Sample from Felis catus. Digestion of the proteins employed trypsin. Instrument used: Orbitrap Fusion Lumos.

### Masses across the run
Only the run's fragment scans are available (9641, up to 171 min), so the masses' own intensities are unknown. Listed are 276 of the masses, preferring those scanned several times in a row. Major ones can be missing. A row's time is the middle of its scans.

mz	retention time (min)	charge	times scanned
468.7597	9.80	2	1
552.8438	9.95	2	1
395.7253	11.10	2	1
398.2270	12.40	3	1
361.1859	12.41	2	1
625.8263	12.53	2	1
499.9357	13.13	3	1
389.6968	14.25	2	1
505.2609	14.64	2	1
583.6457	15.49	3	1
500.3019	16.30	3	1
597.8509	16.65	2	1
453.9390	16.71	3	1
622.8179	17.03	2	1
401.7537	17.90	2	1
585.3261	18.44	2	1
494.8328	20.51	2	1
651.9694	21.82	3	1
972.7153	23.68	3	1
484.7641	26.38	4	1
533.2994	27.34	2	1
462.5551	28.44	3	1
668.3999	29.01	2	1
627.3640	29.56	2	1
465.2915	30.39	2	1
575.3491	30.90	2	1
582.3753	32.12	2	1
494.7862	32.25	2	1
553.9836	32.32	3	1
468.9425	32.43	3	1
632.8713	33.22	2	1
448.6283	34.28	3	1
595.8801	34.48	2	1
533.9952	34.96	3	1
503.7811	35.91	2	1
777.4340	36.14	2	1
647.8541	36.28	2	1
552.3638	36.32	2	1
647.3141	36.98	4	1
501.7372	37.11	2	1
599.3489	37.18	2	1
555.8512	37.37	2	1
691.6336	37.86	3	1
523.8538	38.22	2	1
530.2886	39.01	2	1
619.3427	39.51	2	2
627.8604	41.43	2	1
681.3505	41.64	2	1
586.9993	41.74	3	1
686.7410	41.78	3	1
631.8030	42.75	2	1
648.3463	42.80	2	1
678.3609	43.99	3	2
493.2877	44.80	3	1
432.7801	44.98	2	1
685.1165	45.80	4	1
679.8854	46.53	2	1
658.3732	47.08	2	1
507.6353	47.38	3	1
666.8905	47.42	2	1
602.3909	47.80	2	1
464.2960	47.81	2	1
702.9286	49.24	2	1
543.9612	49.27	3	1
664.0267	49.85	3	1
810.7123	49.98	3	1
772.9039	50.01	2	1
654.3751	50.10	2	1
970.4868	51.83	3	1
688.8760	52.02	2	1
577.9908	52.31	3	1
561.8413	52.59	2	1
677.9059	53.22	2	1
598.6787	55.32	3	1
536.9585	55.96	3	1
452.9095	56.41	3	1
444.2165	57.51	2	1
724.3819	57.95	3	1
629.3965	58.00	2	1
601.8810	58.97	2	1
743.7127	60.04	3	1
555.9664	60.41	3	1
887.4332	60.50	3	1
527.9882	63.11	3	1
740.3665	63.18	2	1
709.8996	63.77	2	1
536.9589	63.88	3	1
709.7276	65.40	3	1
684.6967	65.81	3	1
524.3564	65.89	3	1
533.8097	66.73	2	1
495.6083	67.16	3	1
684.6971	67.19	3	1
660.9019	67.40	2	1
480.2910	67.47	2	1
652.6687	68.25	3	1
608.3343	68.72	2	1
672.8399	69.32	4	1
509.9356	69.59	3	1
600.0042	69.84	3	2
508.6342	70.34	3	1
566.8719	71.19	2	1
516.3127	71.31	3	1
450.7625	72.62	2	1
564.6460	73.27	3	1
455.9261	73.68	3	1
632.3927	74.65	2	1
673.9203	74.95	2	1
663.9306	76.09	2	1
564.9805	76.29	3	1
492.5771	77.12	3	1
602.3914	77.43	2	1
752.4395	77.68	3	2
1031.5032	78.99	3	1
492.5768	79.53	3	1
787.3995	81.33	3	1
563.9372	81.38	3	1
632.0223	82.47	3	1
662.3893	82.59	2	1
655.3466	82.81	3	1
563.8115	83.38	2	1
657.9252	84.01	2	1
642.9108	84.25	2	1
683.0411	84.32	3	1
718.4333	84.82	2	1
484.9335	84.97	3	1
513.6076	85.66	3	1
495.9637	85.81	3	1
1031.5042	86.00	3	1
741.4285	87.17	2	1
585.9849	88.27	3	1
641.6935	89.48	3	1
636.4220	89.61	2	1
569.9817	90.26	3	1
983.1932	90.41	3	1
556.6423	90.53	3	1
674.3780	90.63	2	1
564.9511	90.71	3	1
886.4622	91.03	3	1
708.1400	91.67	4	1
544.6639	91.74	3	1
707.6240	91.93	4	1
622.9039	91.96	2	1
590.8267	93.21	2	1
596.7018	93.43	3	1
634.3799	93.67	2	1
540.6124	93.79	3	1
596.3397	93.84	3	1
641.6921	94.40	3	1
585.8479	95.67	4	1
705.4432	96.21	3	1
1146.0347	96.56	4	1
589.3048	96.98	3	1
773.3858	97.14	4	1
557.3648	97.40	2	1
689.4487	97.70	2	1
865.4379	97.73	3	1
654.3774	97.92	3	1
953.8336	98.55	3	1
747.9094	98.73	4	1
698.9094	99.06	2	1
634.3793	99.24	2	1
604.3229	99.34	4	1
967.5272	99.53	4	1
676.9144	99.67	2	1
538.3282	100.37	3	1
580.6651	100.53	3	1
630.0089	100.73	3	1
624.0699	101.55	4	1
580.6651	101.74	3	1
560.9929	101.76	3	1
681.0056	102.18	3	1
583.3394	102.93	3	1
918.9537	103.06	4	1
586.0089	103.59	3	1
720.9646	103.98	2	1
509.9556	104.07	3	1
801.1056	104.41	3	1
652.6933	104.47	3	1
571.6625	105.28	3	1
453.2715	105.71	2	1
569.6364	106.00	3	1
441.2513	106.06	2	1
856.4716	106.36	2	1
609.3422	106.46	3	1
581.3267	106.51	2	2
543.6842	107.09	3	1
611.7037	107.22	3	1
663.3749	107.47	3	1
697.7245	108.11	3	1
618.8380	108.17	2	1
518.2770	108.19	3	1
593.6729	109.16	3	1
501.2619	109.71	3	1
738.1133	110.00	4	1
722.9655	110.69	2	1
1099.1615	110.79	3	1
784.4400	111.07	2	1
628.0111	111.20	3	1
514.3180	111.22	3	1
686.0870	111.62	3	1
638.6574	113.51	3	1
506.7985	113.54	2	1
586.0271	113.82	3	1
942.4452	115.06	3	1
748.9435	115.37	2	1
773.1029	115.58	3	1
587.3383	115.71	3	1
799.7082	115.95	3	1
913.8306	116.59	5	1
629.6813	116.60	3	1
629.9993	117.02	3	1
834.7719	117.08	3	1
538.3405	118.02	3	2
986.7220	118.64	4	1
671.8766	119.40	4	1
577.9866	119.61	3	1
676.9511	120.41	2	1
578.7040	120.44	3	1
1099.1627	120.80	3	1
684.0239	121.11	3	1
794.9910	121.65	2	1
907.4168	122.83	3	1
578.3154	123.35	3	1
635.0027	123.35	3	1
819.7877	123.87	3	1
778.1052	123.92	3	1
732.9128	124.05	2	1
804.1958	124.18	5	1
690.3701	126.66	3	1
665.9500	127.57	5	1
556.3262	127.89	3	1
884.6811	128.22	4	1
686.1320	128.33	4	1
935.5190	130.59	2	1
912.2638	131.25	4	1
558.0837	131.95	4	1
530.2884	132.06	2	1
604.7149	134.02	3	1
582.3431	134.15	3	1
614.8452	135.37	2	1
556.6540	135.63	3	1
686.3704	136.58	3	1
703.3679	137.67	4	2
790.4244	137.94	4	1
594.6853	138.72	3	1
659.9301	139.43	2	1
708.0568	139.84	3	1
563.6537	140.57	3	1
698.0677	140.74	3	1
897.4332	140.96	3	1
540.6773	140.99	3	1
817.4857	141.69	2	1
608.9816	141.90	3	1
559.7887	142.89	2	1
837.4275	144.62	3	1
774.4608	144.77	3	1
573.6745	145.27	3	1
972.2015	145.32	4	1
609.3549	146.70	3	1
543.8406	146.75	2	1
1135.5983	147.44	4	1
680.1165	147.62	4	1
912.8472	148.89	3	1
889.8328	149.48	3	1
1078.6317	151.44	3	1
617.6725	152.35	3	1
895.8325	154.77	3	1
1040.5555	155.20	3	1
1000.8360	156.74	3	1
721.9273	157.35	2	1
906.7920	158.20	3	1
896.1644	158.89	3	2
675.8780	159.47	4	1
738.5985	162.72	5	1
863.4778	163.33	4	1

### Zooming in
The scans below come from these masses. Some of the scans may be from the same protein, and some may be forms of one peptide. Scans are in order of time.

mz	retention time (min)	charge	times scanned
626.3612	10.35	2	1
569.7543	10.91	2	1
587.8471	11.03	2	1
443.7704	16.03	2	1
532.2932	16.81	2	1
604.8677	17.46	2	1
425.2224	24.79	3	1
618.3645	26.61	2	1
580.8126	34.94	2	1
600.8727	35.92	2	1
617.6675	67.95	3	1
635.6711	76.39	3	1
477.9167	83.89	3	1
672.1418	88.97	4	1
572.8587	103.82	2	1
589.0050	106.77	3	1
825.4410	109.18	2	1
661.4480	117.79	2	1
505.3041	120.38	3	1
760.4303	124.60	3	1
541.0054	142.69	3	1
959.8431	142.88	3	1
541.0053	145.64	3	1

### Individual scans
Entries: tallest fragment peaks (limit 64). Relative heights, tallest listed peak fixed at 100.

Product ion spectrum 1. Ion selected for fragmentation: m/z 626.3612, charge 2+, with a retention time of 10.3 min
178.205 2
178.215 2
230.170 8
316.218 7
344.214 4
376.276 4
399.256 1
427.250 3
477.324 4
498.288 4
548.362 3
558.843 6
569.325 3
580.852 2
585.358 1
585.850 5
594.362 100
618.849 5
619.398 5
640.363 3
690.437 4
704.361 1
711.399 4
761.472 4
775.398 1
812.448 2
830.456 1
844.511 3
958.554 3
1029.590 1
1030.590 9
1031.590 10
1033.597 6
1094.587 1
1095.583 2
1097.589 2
Match: [+229.1629]-NM[+15.9949]AAAATK[+229.1629] (confidence 99%)
Protein: Albumin domain-containing protein (LOC101095098, A0ABI7XF01)
Peak identities: 230.170 intact tag; 316.218 a1+; 344.214 b1+; 376.276 y1+; 427.250 b2-CH4SO+; 477.324 y2+; 498.288 b3-CH4SO+; 548.362 y3+; 569.325 b4-CH4SO+; 594.362 precursor-CH4SO++; 619.398 y4+; 640.363 b5-CH4SO+; 690.437 y5+; 704.361 b5+; 711.399 b6-CH4SO+; 761.472 y6+; 775.398 b6+; 812.448 b7-CH4SO+; 844.511 y7-CH4SO+

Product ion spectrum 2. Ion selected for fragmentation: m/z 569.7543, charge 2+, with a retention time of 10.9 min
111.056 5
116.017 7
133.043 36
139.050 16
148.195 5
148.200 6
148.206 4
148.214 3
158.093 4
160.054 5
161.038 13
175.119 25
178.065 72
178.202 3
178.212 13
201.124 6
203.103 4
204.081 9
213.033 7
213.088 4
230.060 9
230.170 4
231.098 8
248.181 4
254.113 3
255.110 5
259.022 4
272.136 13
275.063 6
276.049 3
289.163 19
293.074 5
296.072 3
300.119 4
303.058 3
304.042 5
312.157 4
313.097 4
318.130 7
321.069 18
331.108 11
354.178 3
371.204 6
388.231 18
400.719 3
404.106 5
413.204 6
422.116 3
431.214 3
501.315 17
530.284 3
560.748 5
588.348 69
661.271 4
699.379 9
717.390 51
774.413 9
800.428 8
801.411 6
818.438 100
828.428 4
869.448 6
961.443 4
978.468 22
Match: none found

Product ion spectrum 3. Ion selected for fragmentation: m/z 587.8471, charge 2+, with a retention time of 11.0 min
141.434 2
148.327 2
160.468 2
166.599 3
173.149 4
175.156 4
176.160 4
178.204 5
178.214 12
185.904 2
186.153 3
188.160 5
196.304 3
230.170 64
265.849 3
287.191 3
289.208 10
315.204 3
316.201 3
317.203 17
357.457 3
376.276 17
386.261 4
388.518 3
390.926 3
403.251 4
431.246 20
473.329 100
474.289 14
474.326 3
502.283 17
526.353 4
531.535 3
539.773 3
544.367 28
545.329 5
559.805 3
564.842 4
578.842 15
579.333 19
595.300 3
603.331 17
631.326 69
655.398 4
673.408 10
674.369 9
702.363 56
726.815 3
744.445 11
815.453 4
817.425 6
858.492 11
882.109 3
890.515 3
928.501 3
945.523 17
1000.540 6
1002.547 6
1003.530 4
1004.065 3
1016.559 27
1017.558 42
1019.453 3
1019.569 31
Match: [+229.1629]-SNAEAPK[+229.1629] (confidence 99%)
Protein: Angiotensinogen (AGT, A0ABI7XUA2)
Peak identities: 230.170 intact tag; 289.208 a1+; 317.203 b1+; 376.276 y1+; 403.251 a2+; 431.246 b2+; 473.329 y2+; 474.289 a3+; 502.283 b3+; 526.353 y3-H2O+; 544.367 y3+; 578.842 precursor-H2O++; 579.333 precursor-NH3++; 603.331 a4+; 631.326 b4+; 655.398 y4-H2O+; 673.408 y4+; 674.369 a5+; 702.363 b5+; 744.445 y5+; 858.492 y6+

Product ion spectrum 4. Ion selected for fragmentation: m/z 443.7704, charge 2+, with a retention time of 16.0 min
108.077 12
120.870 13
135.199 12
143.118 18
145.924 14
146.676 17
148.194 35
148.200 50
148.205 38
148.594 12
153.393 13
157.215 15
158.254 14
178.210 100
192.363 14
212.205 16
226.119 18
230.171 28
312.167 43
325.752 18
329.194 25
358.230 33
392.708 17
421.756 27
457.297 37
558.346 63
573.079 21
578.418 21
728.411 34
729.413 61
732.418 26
Match: none found

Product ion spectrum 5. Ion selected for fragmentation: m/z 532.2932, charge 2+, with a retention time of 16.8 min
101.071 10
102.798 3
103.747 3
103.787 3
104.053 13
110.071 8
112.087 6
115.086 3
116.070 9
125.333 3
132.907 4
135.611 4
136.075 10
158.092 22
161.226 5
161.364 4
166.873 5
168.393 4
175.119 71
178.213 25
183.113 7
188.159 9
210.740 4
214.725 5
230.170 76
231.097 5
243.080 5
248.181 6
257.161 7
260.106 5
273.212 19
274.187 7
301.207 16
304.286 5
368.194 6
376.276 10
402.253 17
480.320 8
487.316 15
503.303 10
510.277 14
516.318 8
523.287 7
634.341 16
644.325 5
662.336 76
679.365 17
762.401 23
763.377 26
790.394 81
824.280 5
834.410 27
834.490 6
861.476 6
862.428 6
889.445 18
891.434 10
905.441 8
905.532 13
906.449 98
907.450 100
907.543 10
Match: [+229.1629]-ATEMQVR (confidence 90%)
Protein: Albumin domain-containing protein (LOC101095098, A0ABI7XF01)
Peak identities: 101.071 immonium Q; 104.053 immonium M; 112.087 immonium R-NH3; 158.092 y1-NH3+; 175.119 y1+; 230.170 intact tag; 257.161 y2-NH3+; 273.212 a1+; 274.187 y2+; 301.207 b1+; 402.253 b2+; 503.303 a3+; 523.287 precursor-H2O++; 634.341 a4+; 644.325 b4-H2O+; 662.336 b4+; 762.401 a5+; 763.377 y6+; 790.394 b5+

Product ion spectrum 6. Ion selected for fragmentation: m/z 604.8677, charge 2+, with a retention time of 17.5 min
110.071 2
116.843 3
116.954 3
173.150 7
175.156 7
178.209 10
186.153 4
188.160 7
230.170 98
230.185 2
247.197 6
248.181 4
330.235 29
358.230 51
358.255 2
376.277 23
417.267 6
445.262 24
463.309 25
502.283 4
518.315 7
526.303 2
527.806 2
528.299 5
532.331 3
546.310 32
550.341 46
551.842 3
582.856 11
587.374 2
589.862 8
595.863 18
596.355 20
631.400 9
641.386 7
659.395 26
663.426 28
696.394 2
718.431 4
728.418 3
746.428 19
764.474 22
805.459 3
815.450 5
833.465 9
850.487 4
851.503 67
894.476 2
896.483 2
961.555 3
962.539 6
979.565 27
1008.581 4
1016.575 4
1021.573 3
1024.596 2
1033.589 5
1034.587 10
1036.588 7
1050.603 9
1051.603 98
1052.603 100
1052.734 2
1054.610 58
Match: [+229.1629]-QSTLSSK[+229.1629] (confidence 99%)
Protein: Albumin domain-containing protein (LOC101095098, A0ABI7XF01)
Peak identities: 230.170 intact tag; 330.235 a1+; 358.230 b1+; 376.277 y1+; 417.267 a2+; 445.262 b2+; 463.309 y2+; 518.315 a3+; 528.299 b3-H2O+; 532.331 y3-H2O+; 546.310 b3+; 550.341 y3+; 595.863 precursor-H2O++; 596.355 precursor-NH3++; 631.400 a4+; 641.386 b4-H2O+; 659.395 b4+; 663.426 y4+; 718.431 a5+; 728.418 b5-H2O+; 746.428 b5+; 764.474 y5+; 805.459 a6+; 815.450 b6-H2O+; 833.465 b6+; 851.503 y6+

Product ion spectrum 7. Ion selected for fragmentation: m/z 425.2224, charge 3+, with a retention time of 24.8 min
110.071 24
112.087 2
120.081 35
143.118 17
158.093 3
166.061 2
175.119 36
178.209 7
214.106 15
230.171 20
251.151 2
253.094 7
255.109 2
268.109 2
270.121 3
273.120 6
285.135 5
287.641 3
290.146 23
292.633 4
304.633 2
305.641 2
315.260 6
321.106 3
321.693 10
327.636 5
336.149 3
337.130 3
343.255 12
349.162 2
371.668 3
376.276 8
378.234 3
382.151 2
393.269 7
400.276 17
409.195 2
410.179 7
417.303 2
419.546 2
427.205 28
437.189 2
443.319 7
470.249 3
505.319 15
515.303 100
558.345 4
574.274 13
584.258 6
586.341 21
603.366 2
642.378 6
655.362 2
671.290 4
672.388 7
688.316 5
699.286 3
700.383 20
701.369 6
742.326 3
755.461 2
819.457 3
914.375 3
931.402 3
Match: [+229.1629]-LGDANFHDR (confidence 99%)
Protein: Albumin domain-containing protein (LOC101095098, A0ABI7XF01)
Peak identities: 110.071 immonium H; 112.087 immonium R-NH3; 120.081 immonium F; 158.093 y1-NH3+; 175.119 y1+; 214.106 y3++; 230.171 intact tag; 253.094 internal HD; 273.120 y2-NH3+; 285.135 internal FH; 287.641 y4++; 290.146 y2+; 315.260 a1+; 336.149 y5-NH3++; 343.255 b1+; 371.668 y6-NH3++; 400.276 b2+; 409.195 y3-H2O+; 410.179 y3-NH3+; 419.546 precursor-NH3+++; 427.205 y3+; 515.303 b3+; 558.345 a4+; 574.274 y4+; 586.341 b4+; 671.290 y5-NH3+; 672.388 a5+; 688.316 y5+; 700.383 b5+; 742.326 y6-NH3+; 914.375 y8-NH3+; 931.402 y8+

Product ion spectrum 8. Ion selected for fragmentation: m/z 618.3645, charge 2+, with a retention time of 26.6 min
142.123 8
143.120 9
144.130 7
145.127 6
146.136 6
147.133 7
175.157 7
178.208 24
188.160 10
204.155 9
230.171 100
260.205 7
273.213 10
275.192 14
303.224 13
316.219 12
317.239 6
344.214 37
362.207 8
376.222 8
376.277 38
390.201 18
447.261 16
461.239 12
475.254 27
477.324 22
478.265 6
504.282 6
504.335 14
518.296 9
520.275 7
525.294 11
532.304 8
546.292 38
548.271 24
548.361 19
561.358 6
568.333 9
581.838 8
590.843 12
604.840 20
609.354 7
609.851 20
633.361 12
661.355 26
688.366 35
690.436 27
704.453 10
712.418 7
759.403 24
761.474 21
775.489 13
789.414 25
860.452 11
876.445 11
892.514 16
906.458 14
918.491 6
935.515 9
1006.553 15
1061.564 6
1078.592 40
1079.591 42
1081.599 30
Against scan 1, the neutral mass is about 15.99 Da lighter. Recurring here: scan 1's b1+, y1+, y2+, y3+, y5+ and y6+. Shifted by that mass: that scan's b5+ to 688.366, b6+ to 759.403.
Match: [+229.1629]-NMAAAATK[+229.1629] (confidence 99%)
Protein: Albumin domain-containing protein (LOC101095098, A0ABI7XF01)
Peak identities: 230.171 intact tag; 316.219 a1+; 344.214 b1+; 376.277 y1+; 447.261 a2+; 475.254 b2+; 477.324 y2+; 518.296 a3+; 546.292 b3+; 548.361 y3+; 609.354 precursor-H2O++; 609.851 precursor-NH3++; 688.366 b5+; 690.436 y5+; 759.403 b6+; 761.474 y6+; 860.452 b7+; 892.514 y7+

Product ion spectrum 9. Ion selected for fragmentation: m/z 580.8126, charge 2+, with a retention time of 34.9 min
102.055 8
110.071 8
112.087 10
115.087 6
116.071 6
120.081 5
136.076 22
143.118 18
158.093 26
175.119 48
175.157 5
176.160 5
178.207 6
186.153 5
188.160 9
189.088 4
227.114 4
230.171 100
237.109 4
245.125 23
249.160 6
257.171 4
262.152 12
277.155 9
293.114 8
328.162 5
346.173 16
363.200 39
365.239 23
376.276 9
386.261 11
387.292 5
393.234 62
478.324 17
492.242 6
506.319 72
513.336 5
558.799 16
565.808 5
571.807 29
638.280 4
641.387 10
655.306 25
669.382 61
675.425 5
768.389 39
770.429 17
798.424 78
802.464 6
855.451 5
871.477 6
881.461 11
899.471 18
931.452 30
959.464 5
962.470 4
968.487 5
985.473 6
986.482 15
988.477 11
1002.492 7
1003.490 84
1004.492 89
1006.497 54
Match: [+229.1629]-YIYETSR (confidence 99%)
Protein: Albumin domain-containing protein (LOC101095098, A0ABI7XF01)
Peak identities: 102.055 immonium E; 112.087 immonium R-NH3; 136.076 immonium Y; 158.093 y1-NH3+; 175.119 y1+; 189.088 internal TS; 230.171 intact tag; 245.125 y2-NH3+; 249.160 internal IY-CO; 262.152 y2+; 277.155 internal IY; 293.114 internal YE; 346.173 y3-NH3+; 363.200 y3+; 365.239 a1+; 393.234 b1+; 478.324 a2+; 492.242 y4+; 506.319 b2+; 571.807 precursor-H2O++; 638.280 y5-NH3+; 641.387 a3+; 655.306 y5+; 669.382 b3+; 768.389 y6+; 770.429 a4+; 798.424 b4+; 871.477 a5+; 881.461 b5-H2O+; 899.471 b5+; 968.487 b6-H2O+

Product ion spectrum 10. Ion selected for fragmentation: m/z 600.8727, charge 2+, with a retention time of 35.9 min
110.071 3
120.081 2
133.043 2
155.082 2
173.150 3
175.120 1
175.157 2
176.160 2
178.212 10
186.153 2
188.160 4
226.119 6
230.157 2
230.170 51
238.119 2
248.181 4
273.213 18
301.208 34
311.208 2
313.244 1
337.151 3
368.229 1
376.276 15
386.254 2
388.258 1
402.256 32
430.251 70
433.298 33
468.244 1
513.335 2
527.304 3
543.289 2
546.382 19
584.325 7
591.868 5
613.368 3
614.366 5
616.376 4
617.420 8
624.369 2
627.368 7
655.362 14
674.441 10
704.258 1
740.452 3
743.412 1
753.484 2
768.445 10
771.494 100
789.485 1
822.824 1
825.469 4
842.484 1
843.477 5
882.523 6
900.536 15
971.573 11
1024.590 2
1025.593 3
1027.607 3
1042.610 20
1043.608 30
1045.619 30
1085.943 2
Match: unassigned

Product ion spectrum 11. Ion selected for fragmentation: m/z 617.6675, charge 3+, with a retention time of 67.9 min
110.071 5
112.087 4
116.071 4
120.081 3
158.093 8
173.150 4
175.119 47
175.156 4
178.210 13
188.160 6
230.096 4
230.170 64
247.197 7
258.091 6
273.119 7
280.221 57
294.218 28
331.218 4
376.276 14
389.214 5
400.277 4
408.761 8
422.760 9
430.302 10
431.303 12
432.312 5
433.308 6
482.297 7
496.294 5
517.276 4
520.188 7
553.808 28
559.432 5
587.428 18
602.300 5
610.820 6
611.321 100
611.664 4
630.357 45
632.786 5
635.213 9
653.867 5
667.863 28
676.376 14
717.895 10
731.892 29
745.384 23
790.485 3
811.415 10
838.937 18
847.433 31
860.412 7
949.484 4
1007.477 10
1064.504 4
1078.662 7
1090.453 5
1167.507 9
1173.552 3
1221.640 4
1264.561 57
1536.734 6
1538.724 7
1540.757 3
Match: [+229.1629]-K[+229.1629]PC[+57.0215]FDDLQVDR (confidence 99%)
Protein: Albumin domain-containing protein (LOC101095098, A0ABI7XF01)
Peak identities: 112.087 immonium R-NH3; 120.081 immonium F; 158.093 y1-NH3+; 175.119 y1+; 230.096 internal PC[+57.0215]-CO; 230.170 intact tag; 258.091 internal PC[+57.0215]; 273.119 y2-NH3+; 294.218 b1++; 389.214 y3+; 422.760 b3++; 496.294 b4++; 517.276 y4+; 520.188 internal PC[+57.0215]FD; 553.808 b5++; 559.432 a1+; 587.428 b1+; 611.321 b6++; 611.664 precursor-H2O+++; 630.357 y5+; 632.786 y10++; 635.213 internal PC[+57.0215]FDD; 667.863 b7++; 731.892 b8++; 745.384 y6+; 838.937 b10++; 860.412 y7+; 1007.477 y8+; 1167.507 y9+; 1221.640 b6+; 1264.561 y10+

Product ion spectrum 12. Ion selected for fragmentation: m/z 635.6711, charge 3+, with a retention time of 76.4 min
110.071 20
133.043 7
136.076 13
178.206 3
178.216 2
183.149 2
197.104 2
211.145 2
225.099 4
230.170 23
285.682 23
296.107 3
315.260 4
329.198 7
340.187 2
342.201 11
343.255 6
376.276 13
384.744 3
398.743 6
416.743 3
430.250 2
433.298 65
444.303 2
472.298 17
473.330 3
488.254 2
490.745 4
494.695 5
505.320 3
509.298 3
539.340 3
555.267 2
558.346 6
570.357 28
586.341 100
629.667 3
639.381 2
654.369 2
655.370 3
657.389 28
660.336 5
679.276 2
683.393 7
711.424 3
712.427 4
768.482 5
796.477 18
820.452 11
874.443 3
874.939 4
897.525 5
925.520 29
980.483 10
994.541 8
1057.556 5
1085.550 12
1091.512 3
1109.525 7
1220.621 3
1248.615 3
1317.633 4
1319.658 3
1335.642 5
Match: [+229.1629]-LENPLEC[+57.0215]YSHGK[+229.1629] (confidence 99%)
Protein: Albumin domain-containing protein (LOC101095098, A0ABI7XF01)
Peak identities: 110.071 immonium H; 133.043 immonium C(cam); 136.076 immonium Y; 183.149 internal PL-CO; 197.104 internal SH-CO; 211.145 internal PL; 225.099 internal SH; 230.170 intact tag; 285.682 y3++; 315.260 a1+; 329.198 y4++; 340.187 internal PLE; 343.255 b1+; 376.276 y1+; 433.298 y2+; 444.303 a2+; 472.298 b2+; 490.745 y6++; 555.267 y7++; 558.346 a3+; 570.357 y3+; 586.341 b3+; 629.667 precursor-H2O+++; 639.381 y4-H2O+; 657.389 y4+; 660.336 y9++; 683.393 b4+; 768.482 a5+; 796.477 b5+; 820.452 y5+; 897.525 a6+; 925.520 b6+; 980.483 y6+; 1057.556 a7+; 1085.550 b7+; 1091.512 y7-H2O+; 1109.525 y7+; 1220.621 a8+; 1248.615 b8+; 1317.633 b9-H2O+; 1319.658 y9+; 1335.642 b9+

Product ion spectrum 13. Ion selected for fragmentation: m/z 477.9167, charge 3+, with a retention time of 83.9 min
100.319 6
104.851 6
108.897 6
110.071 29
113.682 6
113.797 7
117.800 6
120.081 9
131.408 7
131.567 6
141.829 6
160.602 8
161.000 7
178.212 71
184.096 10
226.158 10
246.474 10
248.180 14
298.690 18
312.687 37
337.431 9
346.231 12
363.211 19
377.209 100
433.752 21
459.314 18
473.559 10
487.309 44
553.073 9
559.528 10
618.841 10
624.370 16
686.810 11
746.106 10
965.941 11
Match: not identified

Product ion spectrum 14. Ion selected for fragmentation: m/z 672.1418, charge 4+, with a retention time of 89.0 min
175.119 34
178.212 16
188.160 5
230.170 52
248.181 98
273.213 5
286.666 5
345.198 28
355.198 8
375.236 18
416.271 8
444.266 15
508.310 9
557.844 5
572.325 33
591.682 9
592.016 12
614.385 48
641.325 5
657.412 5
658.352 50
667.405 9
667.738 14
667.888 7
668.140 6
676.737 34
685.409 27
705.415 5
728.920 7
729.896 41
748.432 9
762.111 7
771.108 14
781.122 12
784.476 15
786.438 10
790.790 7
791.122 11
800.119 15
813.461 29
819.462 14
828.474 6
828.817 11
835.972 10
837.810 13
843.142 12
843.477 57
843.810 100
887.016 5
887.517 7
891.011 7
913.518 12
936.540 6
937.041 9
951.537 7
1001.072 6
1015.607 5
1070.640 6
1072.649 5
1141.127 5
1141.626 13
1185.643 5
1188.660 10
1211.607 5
Match: no confident match

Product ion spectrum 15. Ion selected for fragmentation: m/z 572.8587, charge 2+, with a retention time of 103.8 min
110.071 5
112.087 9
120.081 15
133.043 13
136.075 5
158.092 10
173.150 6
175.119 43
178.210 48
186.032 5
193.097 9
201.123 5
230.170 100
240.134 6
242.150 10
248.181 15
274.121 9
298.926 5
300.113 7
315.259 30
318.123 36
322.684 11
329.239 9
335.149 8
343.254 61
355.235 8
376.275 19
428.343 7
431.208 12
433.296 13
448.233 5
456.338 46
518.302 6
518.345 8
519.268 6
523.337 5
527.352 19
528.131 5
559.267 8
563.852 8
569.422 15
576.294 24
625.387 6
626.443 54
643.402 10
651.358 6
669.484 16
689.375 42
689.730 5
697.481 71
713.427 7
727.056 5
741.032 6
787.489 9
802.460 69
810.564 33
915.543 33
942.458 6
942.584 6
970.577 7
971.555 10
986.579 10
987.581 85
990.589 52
Match: [+229.1629]-LILGALC[+57.0215]R (confidence 99%)
Protein: Albumin domain-containing protein (LOC101095098, A0ABI7XF01)
Peak identities: 112.087 immonium R-NH3; 133.043 immonium C(cam); 158.092 y1-NH3+; 175.119 y1+; 230.170 intact tag; 242.150 internal LGA; 274.121 internal LC[+57.0215]; 315.259 a1+; 318.123 y2-NH3+; 335.149 y2+; 343.254 b1+; 355.235 internal ILGA; 428.343 a2+; 431.208 y3-NH3+; 448.233 y3+; 456.338 b2+; 519.268 y4+; 559.267 y5-NH3+; 563.852 precursor-H2O++; 569.422 b3+; 576.294 y5+; 626.443 b4+; 669.484 a5+; 689.375 y6+; 697.481 b5+; 802.460 y7+; 810.564 b6+

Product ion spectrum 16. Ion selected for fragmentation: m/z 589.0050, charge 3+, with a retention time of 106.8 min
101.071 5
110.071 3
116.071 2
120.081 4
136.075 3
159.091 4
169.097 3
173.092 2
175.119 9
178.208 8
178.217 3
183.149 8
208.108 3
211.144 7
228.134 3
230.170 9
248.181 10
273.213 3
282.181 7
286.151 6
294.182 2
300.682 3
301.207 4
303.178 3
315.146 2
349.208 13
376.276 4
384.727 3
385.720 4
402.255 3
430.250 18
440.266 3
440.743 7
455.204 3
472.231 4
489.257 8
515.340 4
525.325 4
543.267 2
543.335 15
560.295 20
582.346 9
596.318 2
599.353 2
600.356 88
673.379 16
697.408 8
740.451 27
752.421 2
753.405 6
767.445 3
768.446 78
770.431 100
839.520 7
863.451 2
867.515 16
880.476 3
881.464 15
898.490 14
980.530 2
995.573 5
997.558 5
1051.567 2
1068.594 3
Match: [+229.1629]-AELGPAVQPLAWQR (confidence 99%)
Protein: Complement factor D (MPP2, A0ABI8A755)
Peak identities: 101.071 immonium Q; 159.091 immonium W; 169.097 internal PA; 175.119 y1+; 183.149 internal PL-CO; 211.144 internal PL; 228.134 internal VQ; 230.170 intact tag; 273.213 a1+; 282.181 internal PLA; 286.151 y2-NH3+; 301.207 b1+; 303.178 y2+; 315.146 internal WQ; 385.720 y6++; 402.255 a2+; 430.250 b2+; 472.231 y3-NH3+; 489.257 y3+; 515.340 a3+; 525.325 b3-H2O+; 543.267 y4-NH3+; 543.335 b3+; 560.295 y4+; 582.346 b4-H2O+; 596.318 internal PLAWQ; 600.356 b4+; 673.379 y5+; 697.408 b5+; 740.451 a6+; 753.405 y6-NH3+; 768.446 b6+; 770.431 y6+; 839.520 a7+; 867.515 b7+; 881.464 y7-NH3+; 898.490 y7+; 980.530 y8-NH3+; 995.573 b8+; 997.558 y8+; 1051.567 y9-NH3+; 1068.594 y9+

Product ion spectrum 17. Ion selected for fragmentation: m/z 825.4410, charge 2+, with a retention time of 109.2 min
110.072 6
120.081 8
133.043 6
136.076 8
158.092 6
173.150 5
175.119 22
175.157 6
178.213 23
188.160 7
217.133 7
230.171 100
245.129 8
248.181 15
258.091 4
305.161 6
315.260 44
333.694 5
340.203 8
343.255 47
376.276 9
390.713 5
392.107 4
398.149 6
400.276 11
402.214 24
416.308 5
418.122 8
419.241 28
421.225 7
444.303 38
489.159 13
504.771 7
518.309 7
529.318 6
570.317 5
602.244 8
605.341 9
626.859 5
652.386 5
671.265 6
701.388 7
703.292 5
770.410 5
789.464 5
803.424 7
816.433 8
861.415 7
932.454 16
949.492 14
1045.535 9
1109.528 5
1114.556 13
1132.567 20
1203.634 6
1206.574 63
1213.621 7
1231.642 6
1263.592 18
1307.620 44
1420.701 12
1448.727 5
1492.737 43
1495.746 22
Match: [+229.1629]-ITPC[+57.0215]C[+57.0215]ALSVPFR (confidence 99%)
Protein: Albumin domain-containing protein (LOC101095098, A0ABI7XF01)
Peak identities: 120.081 immonium F; 133.043 immonium C(cam); 158.092 y1-NH3+; 175.119 y1+; 217.133 internal PF-CO; 230.171 intact tag; 245.129 internal PF; 258.091 internal PC[+57.0215]; 305.161 y2-NH3+; 315.260 a1+; 343.255 b1+; 392.107 internal C[+57.0215]C[+57.0215]A; 402.214 y3-NH3+; 416.308 a2+; 418.122 internal PC[+57.0215]C[+57.0215]; 419.241 y3+; 444.303 b2+; 489.159 internal PC[+57.0215]C[+57.0215]A; 518.309 y4+; 602.244 internal PC[+57.0215]C[+57.0215]AL; 605.341 y5+; 701.388 b4+; 789.464 y7+; 816.433 precursor-H2O++; 861.415 b5+; 932.454 b6+; 949.492 y8+; 1045.535 b7+; 1109.528 y9+; 1114.556 b8-H2O+; 1132.567 b8+; 1206.574 y10+; 1213.621 b9-H2O+; 1231.642 b9+; 1307.620 y11+

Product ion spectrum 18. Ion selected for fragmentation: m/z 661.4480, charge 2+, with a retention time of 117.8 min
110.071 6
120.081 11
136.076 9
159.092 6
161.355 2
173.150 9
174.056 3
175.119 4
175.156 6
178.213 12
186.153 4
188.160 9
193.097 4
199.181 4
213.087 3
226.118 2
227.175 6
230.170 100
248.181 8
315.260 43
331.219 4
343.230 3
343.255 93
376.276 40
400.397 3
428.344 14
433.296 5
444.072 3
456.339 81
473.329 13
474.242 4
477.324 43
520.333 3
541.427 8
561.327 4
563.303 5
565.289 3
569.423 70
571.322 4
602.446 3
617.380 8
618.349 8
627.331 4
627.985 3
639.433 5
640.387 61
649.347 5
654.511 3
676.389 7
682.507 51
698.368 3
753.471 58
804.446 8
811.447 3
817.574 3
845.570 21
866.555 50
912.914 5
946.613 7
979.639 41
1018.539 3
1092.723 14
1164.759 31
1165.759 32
Match: [+229.1629]-LIILYTK[+229.1629] (confidence 99%)
Protein: Albumin domain-containing protein (LOC101095098, A0ABI7XF01)
Peak identities: 136.076 immonium Y; 199.181 internal II-CO; 227.175 internal II; 230.170 intact tag; 315.260 a1+; 343.255 b1+; 376.276 y1+; 428.344 a2+; 456.339 b2+; 477.324 y2+; 541.427 a3+; 569.423 b3+; 640.387 y3+; 654.511 a4+; 682.507 b4+; 753.471 y4+; 817.574 a5+; 845.570 b5+; 866.555 y5+; 946.613 b6+; 979.639 y6+

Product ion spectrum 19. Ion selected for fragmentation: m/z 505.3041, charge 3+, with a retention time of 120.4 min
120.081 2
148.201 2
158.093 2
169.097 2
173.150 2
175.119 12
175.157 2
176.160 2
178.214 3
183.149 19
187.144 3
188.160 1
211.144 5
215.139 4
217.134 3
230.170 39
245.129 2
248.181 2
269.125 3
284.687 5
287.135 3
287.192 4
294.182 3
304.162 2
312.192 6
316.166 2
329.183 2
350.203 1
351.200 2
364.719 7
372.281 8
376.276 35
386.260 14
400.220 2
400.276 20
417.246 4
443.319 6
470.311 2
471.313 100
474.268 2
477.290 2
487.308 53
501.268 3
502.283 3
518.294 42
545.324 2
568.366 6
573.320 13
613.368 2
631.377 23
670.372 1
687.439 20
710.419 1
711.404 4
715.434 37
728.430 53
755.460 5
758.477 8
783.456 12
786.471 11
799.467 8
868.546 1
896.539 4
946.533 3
Match: [+229.1629]-GLAPFAPITLER (confidence 99%)
Protein: Angiotensinogen (AGT, A0ABI7XUA2)
Peak identities: 120.081 immonium F; 158.093 y1-NH3+; 169.097 internal AP; 175.119 y1+; 183.149 internal PI-CO; 187.144 internal IT-CO; 211.144 internal PI; 215.139 internal IT; 217.134 internal PF-CO; 230.170 intact tag; 245.129 internal PF; 287.135 y2-NH3+; 287.192 b1+; 294.182 internal PIT-H2O; 304.162 y2+; 312.192 internal PIT; 316.166 internal APF; 364.719 y6++; 372.281 a2+; 400.220 y3-NH3+; 400.276 b2+; 417.246 y3+; 443.319 a3+; 471.313 b3+; 501.268 y4-NH3+; 518.294 y4+; 568.366 b4+; 613.368 y5-H2O+; 631.377 y5+; 687.439 a5+; 710.419 y6-H2O+; 711.404 y6-NH3+; 715.434 b5+; 728.430 y6+; 758.477 a6+; 786.471 b6+; 799.467 y7+; 946.533 y8+

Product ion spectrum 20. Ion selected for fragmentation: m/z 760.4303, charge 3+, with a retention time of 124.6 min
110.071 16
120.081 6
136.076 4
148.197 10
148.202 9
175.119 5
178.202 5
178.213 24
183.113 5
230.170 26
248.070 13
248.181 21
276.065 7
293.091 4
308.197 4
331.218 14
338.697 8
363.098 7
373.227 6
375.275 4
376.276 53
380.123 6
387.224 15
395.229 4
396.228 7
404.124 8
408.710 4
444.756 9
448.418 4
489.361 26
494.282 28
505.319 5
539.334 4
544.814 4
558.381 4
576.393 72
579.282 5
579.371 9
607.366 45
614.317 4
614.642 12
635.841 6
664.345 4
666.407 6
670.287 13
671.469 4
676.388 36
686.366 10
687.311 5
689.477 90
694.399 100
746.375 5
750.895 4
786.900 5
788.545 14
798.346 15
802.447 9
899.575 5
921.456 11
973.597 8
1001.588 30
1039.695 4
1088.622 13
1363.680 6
Match: [+229.1629]-TYISPPLSC[+57.0215]DQVISLK[+229.1629] (confidence 99%)
Protein: Albumin domain-containing protein (LOC101095098, A0ABI7XF01)
Peak identities: 136.076 immonium Y; 230.170 intact tag; 248.070 internal SC[+57.0215]; 276.065 internal C[+57.0215]D; 308.197 internal PPL; 331.218 b1+; 363.098 internal SC[+57.0215]D; 376.276 y1+; 395.229 internal ISPP; 404.124 internal C[+57.0215]DQ; 489.361 y2+; 494.282 b2+; 558.381 y3-H2O+; 576.393 y3+; 579.371 a3+; 607.366 b3+; 666.407 a4+; 670.287 internal PPLSC[+57.0215]D; 671.469 y4-H2O+; 676.388 b4-H2O+; 689.477 y4+; 694.399 b4+; 788.545 y5+; 899.575 y6-NH3+; 973.597 a7+; 1001.588 b7+; 1088.622 b8+; 1363.680 b10+

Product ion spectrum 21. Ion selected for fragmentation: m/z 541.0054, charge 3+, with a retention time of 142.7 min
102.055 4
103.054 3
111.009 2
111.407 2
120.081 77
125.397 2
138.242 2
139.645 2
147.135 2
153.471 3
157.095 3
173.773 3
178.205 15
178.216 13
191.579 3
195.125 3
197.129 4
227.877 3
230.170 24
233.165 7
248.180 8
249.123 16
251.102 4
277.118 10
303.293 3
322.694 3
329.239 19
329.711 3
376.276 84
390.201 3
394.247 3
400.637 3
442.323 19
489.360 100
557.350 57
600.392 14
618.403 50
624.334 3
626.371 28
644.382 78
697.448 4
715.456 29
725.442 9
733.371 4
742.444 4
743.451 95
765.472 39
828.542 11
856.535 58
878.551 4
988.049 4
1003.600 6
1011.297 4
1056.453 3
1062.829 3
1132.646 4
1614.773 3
Match: [+229.1629]-VLN[+0.9840]SVLFELK[+229.1629] (confidence 99%)
Protein: Angiotensinogen (AGT, A0ABI7XUA2)
Peak identities: 102.055 immonium E; 120.081 immonium F; 230.170 intact tag; 249.123 internal FE-CO; 277.118 internal FE; 329.239 b1+; 376.276 y1+; 390.201 internal LFE; 442.323 b2+; 489.360 y2+; 557.350 b3+; 600.392 y3-H2O+; 618.403 y3+; 626.371 b4-H2O+; 644.382 b4+; 715.456 a5+; 725.442 b5-H2O+; 743.451 b5+; 765.472 y4+; 828.542 a6+; 856.535 b6+; 878.551 y5+; 1003.600 b7+; 1132.646 b8+

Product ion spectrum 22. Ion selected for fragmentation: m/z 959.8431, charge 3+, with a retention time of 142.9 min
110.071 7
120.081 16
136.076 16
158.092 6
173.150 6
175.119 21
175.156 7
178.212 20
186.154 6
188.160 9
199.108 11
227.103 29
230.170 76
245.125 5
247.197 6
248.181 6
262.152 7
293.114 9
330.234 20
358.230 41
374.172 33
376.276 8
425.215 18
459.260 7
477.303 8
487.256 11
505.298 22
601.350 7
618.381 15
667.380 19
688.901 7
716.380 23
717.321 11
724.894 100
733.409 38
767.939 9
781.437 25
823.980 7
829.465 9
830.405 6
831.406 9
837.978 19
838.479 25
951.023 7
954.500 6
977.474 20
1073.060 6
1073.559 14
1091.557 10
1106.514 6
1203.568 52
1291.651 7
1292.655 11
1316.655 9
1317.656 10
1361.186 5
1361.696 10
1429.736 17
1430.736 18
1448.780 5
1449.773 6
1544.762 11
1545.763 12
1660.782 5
Match: [+229.1629]-QFIDK[+229.1629]QDDLLPEFLYEYSR (confidence 99%)
Protein: Albumin domain-containing protein (LOC101095098, A0ABI7XF01)
Peak identities: 120.081 immonium F; 136.076 immonium Y; 158.092 y1-NH3+; 175.119 y1+; 199.108 internal PE-CO; 227.103 internal PE; 230.170 intact tag; 245.125 y2-NH3+; 262.152 y2+; 293.114 internal YE; 330.234 a1+; 358.230 b1+; 374.172 internal PEF; 425.215 y3+; 477.303 a2+; 487.256 internal LPEF; 505.298 b2+; 601.350 b3-NH3+; 618.381 b3+; 667.380 b7++; 716.380 b4-NH3+; 717.321 y5+; 724.894 b8++; 733.409 b4+; 781.437 b9++; 829.465 b10-NH3++; 830.405 y6+; 837.978 b10++; 838.479 b10++ isotope; 951.023 b12++; 977.474 y7+; 1073.060 y15++; 1073.559 y15++ isotope; 1106.514 y8+; 1203.568 y9+; 1316.655 y10+; 1317.656 y10+ isotope; 1429.736 y11+; 1430.736 y11+ isotope; 1448.780 b8+; 1449.773 b8+ isotope; 1544.762 y12+; 1545.763 y12+ isotope

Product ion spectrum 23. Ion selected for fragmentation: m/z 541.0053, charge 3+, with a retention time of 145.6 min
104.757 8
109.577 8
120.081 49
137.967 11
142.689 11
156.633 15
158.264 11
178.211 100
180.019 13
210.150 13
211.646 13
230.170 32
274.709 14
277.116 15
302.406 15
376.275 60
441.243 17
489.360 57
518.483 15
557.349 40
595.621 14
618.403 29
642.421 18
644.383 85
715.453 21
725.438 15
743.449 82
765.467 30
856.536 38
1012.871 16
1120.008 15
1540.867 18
The same precursor as scan 21, but 3 min later. Shared peaks include scan 21's b3+, b4+, b5+, b6+, y1+, y2+, y3+ and y4+.
Match: [+229.1629]-VLN[+0.9840]SVLFELK[+229.1629] (confidence 95%)
Protein: Angiotensinogen (AGT, A0ABI7XUA2)
Peak identities: 120.081 immonium F; 230.170 intact tag; 277.116 internal FE; 376.275 y1+; 489.360 y2+; 557.349 b3+; 618.403 y3+; 644.383 b4+; 715.453 a5+; 725.438 b5-H2O+; 743.449 b5+; 765.467 y4+; 856.536 b6+

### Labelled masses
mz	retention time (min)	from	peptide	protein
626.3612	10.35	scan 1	[+229.1629]-NM[+15.9949]AAAATK[+229.1629]	Albumin domain-containing protein (A0ABI7XF01)
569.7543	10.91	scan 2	unknown	-
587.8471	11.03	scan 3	[+229.1629]-SNAEAPK[+229.1629]	AGT
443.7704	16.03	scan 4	unknown	-
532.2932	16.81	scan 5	[+229.1629]-ATEMQVR	Albumin domain-containing protein (A0ABI7XF01)
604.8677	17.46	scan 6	[+229.1629]-QSTLSSK[+229.1629]	Albumin domain-containing protein (A0ABI7XF01)
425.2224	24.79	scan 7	[+229.1629]-LGDANFHDR	Albumin domain-containing protein (A0ABI7XF01)
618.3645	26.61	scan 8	[+229.1629]-NMAAAATK[+229.1629]	Albumin domain-containing protein (A0ABI7XF01)
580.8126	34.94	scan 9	[+229.1629]-YIYETSR	Albumin domain-containing protein (A0ABI7XF01)
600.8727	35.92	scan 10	unknown	-
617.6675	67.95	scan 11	[+229.1629]-K[+229.1629]PC[+57.0215]FDDLQVDR	Albumin domain-containing protein (A0ABI7XF01)
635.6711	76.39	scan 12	[+229.1629]-LENPLEC[+57.0215]YSHGK[+229.1629]	Albumin domain-containing protein (A0ABI7XF01)
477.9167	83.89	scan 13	unknown	-
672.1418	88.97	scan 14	unknown	-
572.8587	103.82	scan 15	[+229.1629]-LILGALC[+57.0215]R	Albumin domain-containing protein (A0ABI7XF01)
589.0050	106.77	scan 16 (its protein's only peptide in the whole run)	[+229.1629]-AELGPAVQPLAWQR	MPP2 (rests on one peptide)
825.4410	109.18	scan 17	[+229.1629]-ITPC[+57.0215]C[+57.0215]ALSVPFR	Albumin domain-containing protein (A0ABI7XF01)
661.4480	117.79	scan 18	[+229.1629]-LIILYTK[+229.1629]	Albumin domain-containing protein (A0ABI7XF01)
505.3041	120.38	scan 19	[+229.1629]-GLAPFAPITLER	AGT
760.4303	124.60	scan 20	[+229.1629]-TYISPPLSC[+57.0215]DQVISLK[+229.1629]	Albumin domain-containing protein (A0ABI7XF01)
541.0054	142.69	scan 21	[+229.1629]-VLN[+0.9840]SVLFELK[+229.1629]	AGT
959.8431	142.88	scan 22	[+229.1629]-QFIDK[+229.1629]QDDLLPEFLYEYSR	Albumin domain-containing protein (A0ABI7XF01)
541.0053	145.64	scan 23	[+229.1629]-VLN[+0.9840]SVLFELK[+229.1629]	AGT

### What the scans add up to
- Scans 1, 5, 6, 7, 8, 9, 11, 12, 15, 17, 18, 20 and 22: 12 peptides of Albumin domain-containing protein (LOC101095098, A0ABI7XF01). These scans cover residues 165-171, 295-313, 345-363, 390-401, 425-440, 456-463, 482-489, 512-538 and 567-573 of its 614 residues.
- Scans 3, 19, 21 and 23: 3 peptides of Angiotensinogen (AGT, A0ABI7XUA2). These scans cover residues 48-54, 217-228 and 416-425 of its 478 residues.